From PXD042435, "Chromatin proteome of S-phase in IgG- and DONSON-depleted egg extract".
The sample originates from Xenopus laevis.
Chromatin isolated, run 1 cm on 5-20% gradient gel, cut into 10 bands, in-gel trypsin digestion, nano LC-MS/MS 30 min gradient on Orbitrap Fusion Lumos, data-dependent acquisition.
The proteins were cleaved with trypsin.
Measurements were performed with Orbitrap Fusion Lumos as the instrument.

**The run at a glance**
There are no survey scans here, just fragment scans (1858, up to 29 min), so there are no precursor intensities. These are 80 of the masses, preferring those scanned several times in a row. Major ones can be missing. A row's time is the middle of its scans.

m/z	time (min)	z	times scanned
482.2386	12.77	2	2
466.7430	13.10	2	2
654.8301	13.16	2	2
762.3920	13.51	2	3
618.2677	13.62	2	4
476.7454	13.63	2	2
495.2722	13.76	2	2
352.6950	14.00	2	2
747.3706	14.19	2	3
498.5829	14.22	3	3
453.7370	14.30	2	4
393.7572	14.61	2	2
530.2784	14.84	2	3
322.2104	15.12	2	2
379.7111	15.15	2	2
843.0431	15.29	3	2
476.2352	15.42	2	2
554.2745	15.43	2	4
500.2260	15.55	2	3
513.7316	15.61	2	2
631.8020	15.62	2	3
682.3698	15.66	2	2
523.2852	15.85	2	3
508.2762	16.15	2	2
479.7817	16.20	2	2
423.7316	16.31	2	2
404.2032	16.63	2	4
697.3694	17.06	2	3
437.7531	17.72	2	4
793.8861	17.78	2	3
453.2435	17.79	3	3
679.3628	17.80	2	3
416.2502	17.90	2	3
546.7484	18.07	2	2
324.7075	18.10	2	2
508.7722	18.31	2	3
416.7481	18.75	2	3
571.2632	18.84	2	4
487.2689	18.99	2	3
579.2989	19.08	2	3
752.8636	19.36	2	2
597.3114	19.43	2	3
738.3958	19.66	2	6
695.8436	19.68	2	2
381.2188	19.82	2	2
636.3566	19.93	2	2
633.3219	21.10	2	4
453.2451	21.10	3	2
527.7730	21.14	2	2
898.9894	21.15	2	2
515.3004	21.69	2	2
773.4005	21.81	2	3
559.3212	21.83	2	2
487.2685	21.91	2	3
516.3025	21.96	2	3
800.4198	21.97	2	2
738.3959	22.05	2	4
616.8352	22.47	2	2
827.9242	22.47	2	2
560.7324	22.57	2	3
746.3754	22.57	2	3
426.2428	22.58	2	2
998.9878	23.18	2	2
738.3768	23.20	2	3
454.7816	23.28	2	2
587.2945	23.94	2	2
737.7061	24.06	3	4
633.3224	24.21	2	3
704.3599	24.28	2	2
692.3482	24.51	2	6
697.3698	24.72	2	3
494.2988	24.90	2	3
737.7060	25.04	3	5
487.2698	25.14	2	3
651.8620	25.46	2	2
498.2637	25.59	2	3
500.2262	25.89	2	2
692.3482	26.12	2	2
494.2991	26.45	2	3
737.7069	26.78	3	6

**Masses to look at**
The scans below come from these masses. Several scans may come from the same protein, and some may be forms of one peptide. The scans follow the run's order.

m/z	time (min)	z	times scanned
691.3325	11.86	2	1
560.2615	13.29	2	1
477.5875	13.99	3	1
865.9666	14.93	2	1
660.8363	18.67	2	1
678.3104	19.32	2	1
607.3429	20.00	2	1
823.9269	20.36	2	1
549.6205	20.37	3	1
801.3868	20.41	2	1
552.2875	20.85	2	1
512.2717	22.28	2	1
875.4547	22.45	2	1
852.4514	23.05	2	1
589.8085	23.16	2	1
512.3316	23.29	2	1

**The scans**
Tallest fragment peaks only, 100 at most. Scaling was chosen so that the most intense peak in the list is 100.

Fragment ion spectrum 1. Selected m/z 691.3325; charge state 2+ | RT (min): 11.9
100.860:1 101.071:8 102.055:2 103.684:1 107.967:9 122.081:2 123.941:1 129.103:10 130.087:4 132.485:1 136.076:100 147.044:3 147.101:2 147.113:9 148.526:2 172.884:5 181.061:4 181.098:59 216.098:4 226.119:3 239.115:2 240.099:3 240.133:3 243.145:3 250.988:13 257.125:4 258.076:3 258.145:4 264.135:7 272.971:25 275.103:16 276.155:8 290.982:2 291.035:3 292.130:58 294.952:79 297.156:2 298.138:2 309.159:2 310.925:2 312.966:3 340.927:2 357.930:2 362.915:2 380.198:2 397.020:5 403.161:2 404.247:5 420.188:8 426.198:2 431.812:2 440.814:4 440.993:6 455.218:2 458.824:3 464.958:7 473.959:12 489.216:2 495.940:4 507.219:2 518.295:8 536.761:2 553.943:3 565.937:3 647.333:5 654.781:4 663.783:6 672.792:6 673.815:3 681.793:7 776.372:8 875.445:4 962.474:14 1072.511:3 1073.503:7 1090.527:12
ID: YQQSVEENKEK
Reliability: 99%
Next best: n/a
Annotation:
101.071 → immonium Q
102.055 → immonium E
129.103 → y1-H2O
130.087 → y1-NH3
136.076 → immonium Y
147.113 → y1
216.098 → internal-QS
243.145 → internal-NK
257.125 → internal-QQ
258.145 → y2-H2O
264.135 → a2
275.103 → b2-NH3
276.155 → y2
292.130 → b2
403.161 → b3-NH3
404.247 → y3
420.188 → b3
489.216 → b4-H2O
507.219 → b4
518.295 → y4
536.761 → y9-H2O^2
647.333 → y5
776.372 → y6
875.445 → y7
962.474 → y8
1072.511 → y9-H2O
1073.503 → y9-NH3
1090.527 → y9

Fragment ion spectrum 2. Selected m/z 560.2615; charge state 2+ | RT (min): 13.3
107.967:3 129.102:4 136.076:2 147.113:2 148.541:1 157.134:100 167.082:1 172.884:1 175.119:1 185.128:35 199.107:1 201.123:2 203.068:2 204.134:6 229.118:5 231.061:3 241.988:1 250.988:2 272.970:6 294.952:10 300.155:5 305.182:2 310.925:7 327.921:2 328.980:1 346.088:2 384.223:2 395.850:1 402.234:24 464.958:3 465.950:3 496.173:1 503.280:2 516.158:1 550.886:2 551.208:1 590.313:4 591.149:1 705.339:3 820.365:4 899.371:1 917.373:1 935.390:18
ID: ALDDDSTPTGK
Reliability: 99%
Next best: n/a
Annotation:
129.102 → y1-H2O
147.113 → y1
157.134 → a2
185.128 → b2
199.107 → internal-TP
201.123 → internal-LD-CO
203.068 → internal-DS
204.134 → y2
229.118 → internal-LD
231.061 → internal-DD
300.155 → b3
305.182 → y3
346.088 → internal-DDD
384.223 → y4-H2O
402.234 → y4
503.280 → y5
590.313 → y6
705.339 → y7
820.365 → y8
935.390 → y9

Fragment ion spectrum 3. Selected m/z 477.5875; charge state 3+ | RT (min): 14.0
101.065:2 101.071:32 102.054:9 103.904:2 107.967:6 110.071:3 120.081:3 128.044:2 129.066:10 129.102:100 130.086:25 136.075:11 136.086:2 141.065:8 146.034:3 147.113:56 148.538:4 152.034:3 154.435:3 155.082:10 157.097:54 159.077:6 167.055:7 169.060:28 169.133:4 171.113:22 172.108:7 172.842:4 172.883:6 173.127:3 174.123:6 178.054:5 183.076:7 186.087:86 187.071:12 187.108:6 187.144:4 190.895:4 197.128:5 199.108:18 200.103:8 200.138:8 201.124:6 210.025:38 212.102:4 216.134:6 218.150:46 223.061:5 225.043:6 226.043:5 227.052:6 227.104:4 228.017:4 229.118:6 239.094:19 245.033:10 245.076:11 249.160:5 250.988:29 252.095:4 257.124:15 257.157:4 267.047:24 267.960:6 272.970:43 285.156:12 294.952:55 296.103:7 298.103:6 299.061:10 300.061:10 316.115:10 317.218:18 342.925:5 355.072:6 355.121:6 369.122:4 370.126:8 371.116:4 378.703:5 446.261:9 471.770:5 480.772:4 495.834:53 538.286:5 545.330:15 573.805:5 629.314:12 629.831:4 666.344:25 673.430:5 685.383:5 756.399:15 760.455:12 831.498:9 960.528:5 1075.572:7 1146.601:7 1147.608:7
ID: VGQADEASKVEVAK
Reliability: 99%
Next best: n/a
Annotation:
101.065 → y2-NH3^2
101.071 → immonium Q
102.054 → immonium E
129.102 → a2
130.086 → y1-NH3
147.113 → y1
157.097 → b2
200.138 → y2-H2O
201.124 → y2-NH3
218.150 → y2
257.124 → internal-GQA
257.157 → a3
285.156 → b3
298.103 → internal-ADE-H2O
316.115 → internal-ADE
317.218 → y3
446.261 → y4
471.770 → y9-H2O^2
480.772 → y9^2
538.286 → y10^2
545.330 → y5
573.805 → y11^2
629.314 → y12-NH3^2
666.344 → y13^2
673.430 → y6
760.455 → y7
831.498 → y8
960.528 → y9
1075.572 → y10
1146.601 → y11
1147.608 → y11+i

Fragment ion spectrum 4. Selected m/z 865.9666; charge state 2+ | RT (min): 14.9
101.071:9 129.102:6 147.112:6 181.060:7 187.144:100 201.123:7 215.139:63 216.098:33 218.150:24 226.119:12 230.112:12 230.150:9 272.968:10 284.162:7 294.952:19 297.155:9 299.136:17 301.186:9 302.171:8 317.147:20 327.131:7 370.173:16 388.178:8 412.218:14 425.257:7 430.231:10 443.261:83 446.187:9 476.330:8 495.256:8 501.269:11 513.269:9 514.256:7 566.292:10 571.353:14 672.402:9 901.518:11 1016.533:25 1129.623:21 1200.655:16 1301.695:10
ID: TLSQTAIDTQTKPQAK
Reliability: 99%
Next best: n/a
Annotation:
101.071 → immonium Q
129.102 → y1-H2O
147.112 → y1
187.144 → a2
201.123 → y2-NH3
215.139 → b2
216.098 → internal-SQ
218.150 → y2
226.119 → internal-PQ
230.112 → internal-QT
230.150 → internal-TK
284.162 → b3-H2O
297.155 → internal-PQA
299.136 → internal-SQT-H2O
302.171 → b3
317.147 → internal-SQT
412.218 → b4-H2O
430.231 → b4
443.261 → y4
446.187 → internal-DTQT
513.269 → b5-H2O
514.256 → b5-NH3
571.353 → y5
672.402 → y6
901.518 → y8
1016.533 → y9
1129.623 → y10
1200.655 → y11
1301.695 → y12

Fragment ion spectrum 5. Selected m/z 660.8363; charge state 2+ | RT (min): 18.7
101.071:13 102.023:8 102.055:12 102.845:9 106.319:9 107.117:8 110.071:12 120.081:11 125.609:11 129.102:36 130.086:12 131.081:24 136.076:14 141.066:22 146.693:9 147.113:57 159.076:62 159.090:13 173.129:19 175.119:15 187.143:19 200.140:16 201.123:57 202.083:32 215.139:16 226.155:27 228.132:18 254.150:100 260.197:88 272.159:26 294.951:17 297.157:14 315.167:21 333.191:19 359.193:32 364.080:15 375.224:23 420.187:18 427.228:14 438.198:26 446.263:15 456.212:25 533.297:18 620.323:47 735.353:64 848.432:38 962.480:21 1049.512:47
ID: GTISNLDSSADLK
Reliability: 99%
Next best: n/a
Annotation:
129.102 → y1-H2O
130.086 → y1-NH3
131.081 → a2
141.066 → b2-H2O
147.113 → y1
159.076 → b2
173.129 → internal-IS-CO
187.143 → internal-TI-CO
200.140 → internal-NL-CO
201.123 → internal-IS
202.083 → internal-SN
215.139 → internal-TI
228.132 → internal-NL
254.150 → b3-H2O
260.197 → y2
272.159 → b3
297.157 → internal-ISN-H2O
315.167 → internal-ISN
359.193 → b4
375.224 → y3
446.263 → y4
456.212 → b5-NH3
533.297 → y5
620.323 → y6
735.353 → y7
848.432 → y8
962.480 → y9
1049.512 → y10

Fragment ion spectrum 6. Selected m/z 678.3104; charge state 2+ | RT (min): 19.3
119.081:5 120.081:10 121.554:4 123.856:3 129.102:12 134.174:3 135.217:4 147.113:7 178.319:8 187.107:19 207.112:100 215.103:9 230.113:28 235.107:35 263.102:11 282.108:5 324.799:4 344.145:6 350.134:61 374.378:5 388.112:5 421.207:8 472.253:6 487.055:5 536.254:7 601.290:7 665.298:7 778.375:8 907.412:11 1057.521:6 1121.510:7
ID: SFDVELENM(ox)QK
Reliability: 99%
Next best: n/a
Annotation:
120.081 → immonium F
129.102 → y1-H2O
147.113 → y1
187.107 → internal-DV-CO
207.112 → a2
215.103 → internal-DV
235.107 → b2
263.102 → internal-FD
344.145 → internal-DVE
350.134 → b3
472.253 → y4-CH4SO
536.254 → y4
601.290 → y5-CH4SO
665.298 → y5
778.375 → y6
907.412 → y7
1057.521 → y9-CH4SO
1121.510 → y9

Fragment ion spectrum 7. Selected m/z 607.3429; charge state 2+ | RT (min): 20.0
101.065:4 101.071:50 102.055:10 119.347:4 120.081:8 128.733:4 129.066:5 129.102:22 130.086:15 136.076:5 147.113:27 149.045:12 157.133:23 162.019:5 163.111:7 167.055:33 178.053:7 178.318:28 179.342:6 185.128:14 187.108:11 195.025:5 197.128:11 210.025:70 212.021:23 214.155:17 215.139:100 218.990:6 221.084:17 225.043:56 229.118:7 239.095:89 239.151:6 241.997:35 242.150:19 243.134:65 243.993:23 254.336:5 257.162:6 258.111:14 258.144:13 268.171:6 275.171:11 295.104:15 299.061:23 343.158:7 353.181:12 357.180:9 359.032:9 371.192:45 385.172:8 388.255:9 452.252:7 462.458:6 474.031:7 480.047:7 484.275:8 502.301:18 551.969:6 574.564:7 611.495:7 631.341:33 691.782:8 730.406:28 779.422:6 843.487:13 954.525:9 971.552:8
ID: LEQLVENLQK
Reliability: 99%
Next best: n/a
Annotation:
101.071 → immonium Q
102.055 → immonium E
129.102 → y1-H2O
130.086 → y1-NH3
147.113 → y1
215.139 → a2
243.134 → b2
257.162 → y2-H2O
258.144 → y2-NH3
275.171 → y2
343.158 → internal-VEN
353.181 → b3-H2O
371.192 → b3
388.255 → y3
484.275 → b4
502.301 → y4
631.341 → y5
730.406 → y6
843.487 → y7
954.525 → y8-NH3
971.552 → y8

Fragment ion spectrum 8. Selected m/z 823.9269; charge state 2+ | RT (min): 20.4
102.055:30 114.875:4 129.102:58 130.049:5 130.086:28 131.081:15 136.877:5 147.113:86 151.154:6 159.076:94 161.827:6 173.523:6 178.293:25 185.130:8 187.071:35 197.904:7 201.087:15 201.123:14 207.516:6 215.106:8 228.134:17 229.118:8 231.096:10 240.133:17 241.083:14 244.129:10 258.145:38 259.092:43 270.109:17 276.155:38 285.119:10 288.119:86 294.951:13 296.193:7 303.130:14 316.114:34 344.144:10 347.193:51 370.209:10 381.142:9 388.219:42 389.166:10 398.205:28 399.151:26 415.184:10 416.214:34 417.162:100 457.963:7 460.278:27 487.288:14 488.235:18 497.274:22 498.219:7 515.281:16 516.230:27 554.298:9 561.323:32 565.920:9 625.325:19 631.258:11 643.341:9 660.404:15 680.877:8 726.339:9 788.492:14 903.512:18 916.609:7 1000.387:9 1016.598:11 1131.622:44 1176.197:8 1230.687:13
ID: TGEEVDLDKVTLAEK
Reliability: 99%
Next best: n/a
Annotation:
102.055 → immonium E
129.102 → y1-H2O
130.086 → y1-NH3
131.081 → a2
147.113 → y1
159.076 → b2
185.130 → internal-LA
187.071 → internal-GE
201.087 → internal-AE
201.123 → internal-VT
229.118 → internal-EV
231.096 → internal-EE-CO
241.083 → internal-EE-H2O
244.129 → internal-DK
258.145 → y2-H2O
259.092 → internal-EE
270.109 → b3-H2O
276.155 → y2
288.119 → b3
316.114 → internal-GEE
344.144 → internal-EVD
347.193 → y3
389.166 → a4
399.151 → b4-H2O
415.184 → internal-GEEV
417.162 → b4
460.278 → y4
488.235 → a5
498.219 → b5-H2O
516.230 → b5
561.323 → y5
631.258 → b6
726.339 → b7-H2O
788.492 → y7
903.512 → y8
1016.598 → y9
1131.622 → y10
1230.687 → y11

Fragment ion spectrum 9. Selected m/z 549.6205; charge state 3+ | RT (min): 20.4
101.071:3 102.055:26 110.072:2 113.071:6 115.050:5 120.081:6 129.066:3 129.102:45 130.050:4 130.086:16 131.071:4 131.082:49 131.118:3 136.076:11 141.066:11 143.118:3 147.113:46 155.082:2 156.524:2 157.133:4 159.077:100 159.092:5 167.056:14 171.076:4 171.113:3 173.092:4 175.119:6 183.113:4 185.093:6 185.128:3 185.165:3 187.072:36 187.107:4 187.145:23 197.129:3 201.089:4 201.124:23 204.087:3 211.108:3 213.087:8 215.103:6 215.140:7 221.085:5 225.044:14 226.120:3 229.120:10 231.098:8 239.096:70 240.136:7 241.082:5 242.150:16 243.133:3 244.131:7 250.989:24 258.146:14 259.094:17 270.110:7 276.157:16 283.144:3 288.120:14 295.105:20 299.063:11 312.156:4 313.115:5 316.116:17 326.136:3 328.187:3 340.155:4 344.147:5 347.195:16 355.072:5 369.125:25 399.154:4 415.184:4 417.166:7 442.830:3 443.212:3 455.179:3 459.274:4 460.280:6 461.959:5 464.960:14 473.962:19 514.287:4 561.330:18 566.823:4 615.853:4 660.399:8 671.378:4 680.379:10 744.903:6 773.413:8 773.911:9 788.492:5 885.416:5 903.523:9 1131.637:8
The same neutral mass as scan 8, at another charge and at about the same time. Recurring here: scan 8's y1, y2, y3, y4, y5, y7, y8 and y10.
ID: TGEEVDLDKVTLAEK
Reliability: 99%
Next best: n/a
Annotation:
102.055 → immonium E
129.102 → y1-H2O
130.086 → y1-NH3
131.082 → a2
141.066 → b2-H2O
147.113 → y1
159.077 → b2
258.146 → y2-H2O
270.110 → b3-H2O
276.157 → y2
288.120 → b3
316.116 → internal-GEE
326.136 → internal-EVD-H2O
328.187 → internal-VDL
344.147 → internal-EVD
347.195 → y3
399.154 → b4-H2O
415.184 → internal-GEEV
417.166 → b4
460.280 → y4
561.330 → y5
615.853 → y11^2
660.399 → y6
671.378 → y12-H2O^2
680.379 → y12^2
744.903 → y13^2
773.413 → y14^2
773.911 → y14^2+i
788.492 → y7
903.523 → y8
1131.637 → y10

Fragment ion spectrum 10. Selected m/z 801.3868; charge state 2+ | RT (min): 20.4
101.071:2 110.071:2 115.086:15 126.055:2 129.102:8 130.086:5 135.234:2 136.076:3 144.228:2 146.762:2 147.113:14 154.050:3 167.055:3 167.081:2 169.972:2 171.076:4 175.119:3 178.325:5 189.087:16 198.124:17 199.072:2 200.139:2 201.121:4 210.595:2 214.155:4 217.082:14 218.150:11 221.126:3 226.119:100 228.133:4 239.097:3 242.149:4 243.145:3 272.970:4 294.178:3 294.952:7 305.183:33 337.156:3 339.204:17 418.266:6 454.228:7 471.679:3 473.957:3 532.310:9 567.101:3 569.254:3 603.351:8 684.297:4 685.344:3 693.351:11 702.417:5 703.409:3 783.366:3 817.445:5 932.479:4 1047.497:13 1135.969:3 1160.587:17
ID: SEPQLDDDVANISAK
Reliability: 99%
Next best: n/a
Annotation:
101.071 → immonium Q
129.102 → y1-H2O
130.086 → y1-NH3
147.113 → y1
189.087 → a2
199.072 → b2-H2O
200.139 → y2-H2O
201.121 → y2-NH3
217.082 → b2
218.150 → y2
305.183 → y3
339.204 → internal-PQL
418.266 → y4
454.228 → internal-PQLD
532.310 → y5
569.254 → internal-PQLDD
603.351 → y6
693.351 → y13^2
702.417 → y7
817.445 → y8
932.479 → y9
1047.497 → y10
1160.587 → y11

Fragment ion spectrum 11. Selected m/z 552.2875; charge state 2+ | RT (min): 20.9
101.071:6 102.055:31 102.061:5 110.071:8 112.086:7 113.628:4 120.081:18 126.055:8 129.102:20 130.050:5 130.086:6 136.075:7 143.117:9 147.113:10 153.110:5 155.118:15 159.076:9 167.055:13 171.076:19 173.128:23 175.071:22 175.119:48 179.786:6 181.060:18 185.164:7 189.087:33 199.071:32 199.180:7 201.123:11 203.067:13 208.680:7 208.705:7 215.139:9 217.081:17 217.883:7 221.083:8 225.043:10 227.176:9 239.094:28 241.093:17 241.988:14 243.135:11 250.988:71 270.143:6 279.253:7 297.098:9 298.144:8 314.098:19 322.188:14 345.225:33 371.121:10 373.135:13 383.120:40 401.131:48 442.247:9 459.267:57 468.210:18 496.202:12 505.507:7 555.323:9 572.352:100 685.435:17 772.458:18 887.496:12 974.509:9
ID: ESDSILNGIR
Reliability: 99%
Next best: n/a
Annotation:
102.055 → a1
112.086 → immonium R-NH3
173.128 → internal-SI-CO
175.071 → internal-SD-CO
175.119 → y1
189.087 → a2
199.071 → b2-H2O
199.180 → internal-IL-CO
201.123 → internal-SI
203.067 → internal-SD
217.081 → b2
227.176 → internal-IL
314.098 → b3-H2O
345.225 → y3
401.131 → b4-H2O
442.247 → y4-NH3
459.267 → y4
555.323 → y5-NH3
572.352 → y5
685.435 → y6
772.458 → y7
887.496 → y8

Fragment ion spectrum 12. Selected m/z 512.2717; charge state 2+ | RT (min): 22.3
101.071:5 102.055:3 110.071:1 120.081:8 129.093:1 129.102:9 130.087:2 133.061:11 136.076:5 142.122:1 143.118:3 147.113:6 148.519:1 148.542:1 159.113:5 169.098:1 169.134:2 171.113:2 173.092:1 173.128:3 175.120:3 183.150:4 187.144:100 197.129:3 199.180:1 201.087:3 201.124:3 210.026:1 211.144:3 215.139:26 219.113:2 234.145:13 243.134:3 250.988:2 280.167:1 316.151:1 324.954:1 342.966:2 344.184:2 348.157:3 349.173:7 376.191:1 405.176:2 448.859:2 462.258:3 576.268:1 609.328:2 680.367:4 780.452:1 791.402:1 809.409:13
ID: TLEAFLDSK
Reliability: 99%
Next best: n/a
Annotation:
102.055 → immonium E
120.081 → immonium F
129.102 → y1-H2O
130.087 → y1-NH3
147.113 → y1
173.092 → internal-EA-CO
187.144 → a2
197.129 → b2-H2O
201.087 → internal-EA
215.139 → b2
219.113 → internal-AF
234.145 → y2
243.134 → internal-LE
316.151 → internal-LDS
344.184 → b3
348.157 → internal-EAF
349.173 → y3
376.191 → internal-FLD
462.258 → y4
609.328 → y5
680.367 → y6
791.402 → y7-H2O
809.409 → y7

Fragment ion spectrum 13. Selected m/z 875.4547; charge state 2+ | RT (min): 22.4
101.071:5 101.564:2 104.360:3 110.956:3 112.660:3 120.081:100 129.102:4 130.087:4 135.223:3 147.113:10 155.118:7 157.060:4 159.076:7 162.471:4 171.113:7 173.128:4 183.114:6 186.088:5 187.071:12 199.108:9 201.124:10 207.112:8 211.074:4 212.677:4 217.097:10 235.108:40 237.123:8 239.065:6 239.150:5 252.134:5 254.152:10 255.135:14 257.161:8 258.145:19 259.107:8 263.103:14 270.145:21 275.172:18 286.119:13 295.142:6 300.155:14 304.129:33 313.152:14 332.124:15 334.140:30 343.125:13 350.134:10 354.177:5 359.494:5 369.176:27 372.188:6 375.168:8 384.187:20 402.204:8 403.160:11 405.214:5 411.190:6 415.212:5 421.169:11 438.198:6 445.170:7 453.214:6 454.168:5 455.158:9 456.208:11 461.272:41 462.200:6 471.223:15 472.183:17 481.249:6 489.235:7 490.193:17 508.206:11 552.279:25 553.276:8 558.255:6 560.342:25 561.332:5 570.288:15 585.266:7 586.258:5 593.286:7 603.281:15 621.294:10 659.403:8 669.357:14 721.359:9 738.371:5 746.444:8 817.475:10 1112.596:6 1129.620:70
ID: ADFSSLPTNASVVSVQK
Reliability: 99%
Next best: n/a
Annotation:
101.071 → immonium Q
120.081 → immonium F
129.102 → y1-H2O
130.087 → y1-NH3
147.113 → y1
159.076 → a2
171.113 → internal-PT-CO
173.128 → internal-SL-CO
183.114 → internal-SL-H2O
186.088 → internal-NA
187.071 → b2
199.108 → internal-PT
201.124 → internal-SL
207.112 → internal-FS-CO
217.097 → internal-FS-H2O
235.108 → internal-FS
257.161 → y2-H2O
258.145 → y2-NH3
263.103 → internal-DF
275.172 → y2
295.142 → internal-PTN-H2O
313.152 → internal-PTN
332.124 → internal-DFS-H2O
334.140 → b3
350.134 → internal-DFS
372.188 → internal-NASV
384.187 → internal-PTNA
403.160 → b4-H2O
421.169 → b4
461.272 → y4
471.223 → internal-PTNAS
490.193 → b5-H2O
508.206 → b5
560.342 → y5
570.288 → internal-PTNASV
603.281 → b6-H2O
621.294 → b6
659.403 → y6
746.444 → y7
817.475 → y8
1112.596 → y11-NH3
1129.620 → y11

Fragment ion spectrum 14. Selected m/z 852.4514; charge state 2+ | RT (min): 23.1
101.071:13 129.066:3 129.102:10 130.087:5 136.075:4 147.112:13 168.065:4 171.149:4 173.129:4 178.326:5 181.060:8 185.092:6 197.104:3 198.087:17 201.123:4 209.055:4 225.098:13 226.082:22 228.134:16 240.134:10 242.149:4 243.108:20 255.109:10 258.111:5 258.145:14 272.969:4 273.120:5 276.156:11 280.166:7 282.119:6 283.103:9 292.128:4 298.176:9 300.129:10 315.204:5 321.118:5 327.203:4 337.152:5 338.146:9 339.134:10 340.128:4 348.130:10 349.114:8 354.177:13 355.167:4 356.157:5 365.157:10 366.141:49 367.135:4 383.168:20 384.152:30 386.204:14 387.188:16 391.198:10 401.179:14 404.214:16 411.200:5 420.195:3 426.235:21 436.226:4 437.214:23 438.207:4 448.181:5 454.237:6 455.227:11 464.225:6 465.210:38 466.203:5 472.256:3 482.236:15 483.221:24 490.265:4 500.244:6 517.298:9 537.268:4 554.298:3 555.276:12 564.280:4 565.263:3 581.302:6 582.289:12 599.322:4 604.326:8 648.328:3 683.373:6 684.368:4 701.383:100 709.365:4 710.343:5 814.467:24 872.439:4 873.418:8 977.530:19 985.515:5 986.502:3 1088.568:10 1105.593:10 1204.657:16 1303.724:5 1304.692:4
ID: QNGTVVQYLPSLQEK
Reliability: 99%
Next best: n/a
Annotation:
101.071 → a1
129.102 → y1-H2O
130.087 → y1-NH3
136.075 → immonium Y
147.112 → y1
173.129 → internal-TV-CO
185.092 → internal-PS
201.123 → internal-TV
225.098 → b2-H2O
226.082 → b2-NH3
228.134 → internal-VQ
242.149 → internal-LQ
243.108 → b2
255.109 → internal-NGT-H2O
258.145 → y2-H2O
273.120 → internal-NGT
276.156 → y2
280.166 → internal-LPS-H2O
282.119 → b3-H2O
283.103 → b3-NH3
292.128 → internal-QY
298.176 → internal-LPS
300.129 → b3
327.203 → internal-VVQ
383.168 → b4-H2O
384.152 → b4-NH3
386.204 → y3-H2O
387.188 → y3-NH3
391.198 → internal-VQY
401.179 → b4
404.214 → y3
426.235 → internal-PSLQ
482.236 → b5-H2O
483.221 → b5-NH3
490.265 → internal-VVQY
500.244 → b5
517.298 → y4
555.276 → internal-PSLQE
581.302 → b6-H2O
582.289 → b6-NH3
604.326 → y5
683.373 → y6-H2O
701.383 → y6
709.365 → b7-H2O
710.343 → b7-NH3
814.467 → y7
873.418 → b8-NH3
977.530 → y8
985.515 → b9-H2O
986.502 → b9-NH3
1088.568 → y9-NH3
1105.593 → y9
1204.657 → y10
1303.724 → y11

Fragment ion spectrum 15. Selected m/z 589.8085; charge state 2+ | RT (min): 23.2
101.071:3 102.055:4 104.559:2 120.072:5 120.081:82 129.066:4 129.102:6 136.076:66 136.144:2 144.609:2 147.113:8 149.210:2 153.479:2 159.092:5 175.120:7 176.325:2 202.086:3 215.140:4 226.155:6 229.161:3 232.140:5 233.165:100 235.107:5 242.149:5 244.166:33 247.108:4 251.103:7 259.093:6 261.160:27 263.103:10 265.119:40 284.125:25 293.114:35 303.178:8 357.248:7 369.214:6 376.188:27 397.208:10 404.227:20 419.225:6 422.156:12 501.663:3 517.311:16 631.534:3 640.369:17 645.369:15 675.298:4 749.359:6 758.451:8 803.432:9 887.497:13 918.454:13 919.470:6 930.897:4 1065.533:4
ID: LFDYPADLPK
Reliability: 95%
Next best: n/a
Annotation:
120.081 → immonium F
129.102 → y1-H2O
136.076 → immonium Y
147.113 → y1
226.155 → y2-H2O
233.165 → a2
235.107 → internal-FD-CO
244.166 → y2
261.160 → b2
263.103 → internal-FD
284.125 → internal-PAD
357.248 → y3
376.188 → b3
397.208 → internal-PADL
640.369 → y6
803.432 → y7
918.454 → y8
1065.533 → y9

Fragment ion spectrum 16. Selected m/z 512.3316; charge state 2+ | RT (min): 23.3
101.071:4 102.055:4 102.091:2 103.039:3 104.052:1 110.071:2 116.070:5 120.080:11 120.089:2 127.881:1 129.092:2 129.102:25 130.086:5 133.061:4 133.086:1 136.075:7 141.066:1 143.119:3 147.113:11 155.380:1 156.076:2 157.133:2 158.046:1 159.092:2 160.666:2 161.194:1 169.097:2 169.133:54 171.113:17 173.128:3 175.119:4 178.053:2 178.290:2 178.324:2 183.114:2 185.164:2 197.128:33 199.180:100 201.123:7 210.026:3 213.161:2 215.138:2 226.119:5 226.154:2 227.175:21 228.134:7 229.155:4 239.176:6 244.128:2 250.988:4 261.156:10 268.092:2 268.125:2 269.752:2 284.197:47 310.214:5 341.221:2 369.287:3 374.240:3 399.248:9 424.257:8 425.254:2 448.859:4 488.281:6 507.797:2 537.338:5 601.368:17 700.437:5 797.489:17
ID: LIPVLNINK
Reliability: 99%
Next best: n/a
Annotation:
129.102 → y1-H2O
130.086 → y1-NH3
147.113 → y1
199.180 → a2
227.175 → b2
244.128 → y2-NH3
261.156 → y2
310.214 → internal-IPV
341.221 → internal-LNI
374.240 → y3
399.248 → y7^2
424.257 → internal-PVLN
488.281 → y4
537.338 → internal-PVLNI
601.368 → y5
700.437 → y6
797.489 → y7

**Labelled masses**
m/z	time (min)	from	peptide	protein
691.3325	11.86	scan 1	YQQSVEENKEK	ppp1r9al.S
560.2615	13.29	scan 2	ALDDDSTPTGK	ppp1r9al.S
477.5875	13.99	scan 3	VGQADEASKVEVAK	nup214.L
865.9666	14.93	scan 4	TLSQTAIDTQTKPQAK	nup214.L
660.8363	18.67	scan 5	GTISNLDSSADLK	znf518a.L
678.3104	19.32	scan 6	SFDVELENM(ox)QK	nup214.L
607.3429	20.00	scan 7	LEQLVENLQK	nup214.L
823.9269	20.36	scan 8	TGEEVDLDKVTLAEK	ppp1r9al.S
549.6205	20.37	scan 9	TGEEVDLDKVTLAEK	ppp1r9al.S
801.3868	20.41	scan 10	SEPQLDDDVANISAK	znf518a.L
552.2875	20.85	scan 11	ESDSILNGIR	nup214.L
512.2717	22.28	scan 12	TLEAFLDSK	znf518a.L
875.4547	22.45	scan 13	ADFSSLPTNASVVSVQK	ppp1r9al.S
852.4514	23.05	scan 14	QNGTVVQYLPSLQEK	nup214.L
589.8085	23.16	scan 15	LFDYPADLPK	nup214.L
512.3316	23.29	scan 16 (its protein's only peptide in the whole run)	LIPVLNINK	Interferon-induced very large GTPase 1 isoform X1 (A0A8J0U687) (rests on one peptide)

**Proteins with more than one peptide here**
- Scans 1, 2, 8, 9 and 13: 4 peptides of Neurabin-1 (ppp1r9al.S, A0A8J0U0G3). These scans cover residues 95-111, 130-144, 775-785 and 1238-1248 of its 1354 residues.
- Scans 3, 4, 6, 7, 11, 14 and 15: 7 peptides of Nuclear pore complex protein Nup214 (nup214.L, Q9PVZ2). These scans cover residues 26-35, 211-225, 702-711, 879-888, 907-933 and 1348-1361 of its 2037 residues.
- Scans 5, 10 and 12: 3 peptides of Zinc finger protein 518A (znf518a.L, A0A1L8FJ56). These scans cover residues 93-105, 110-124 and 1283-1291 of its 1384 residues.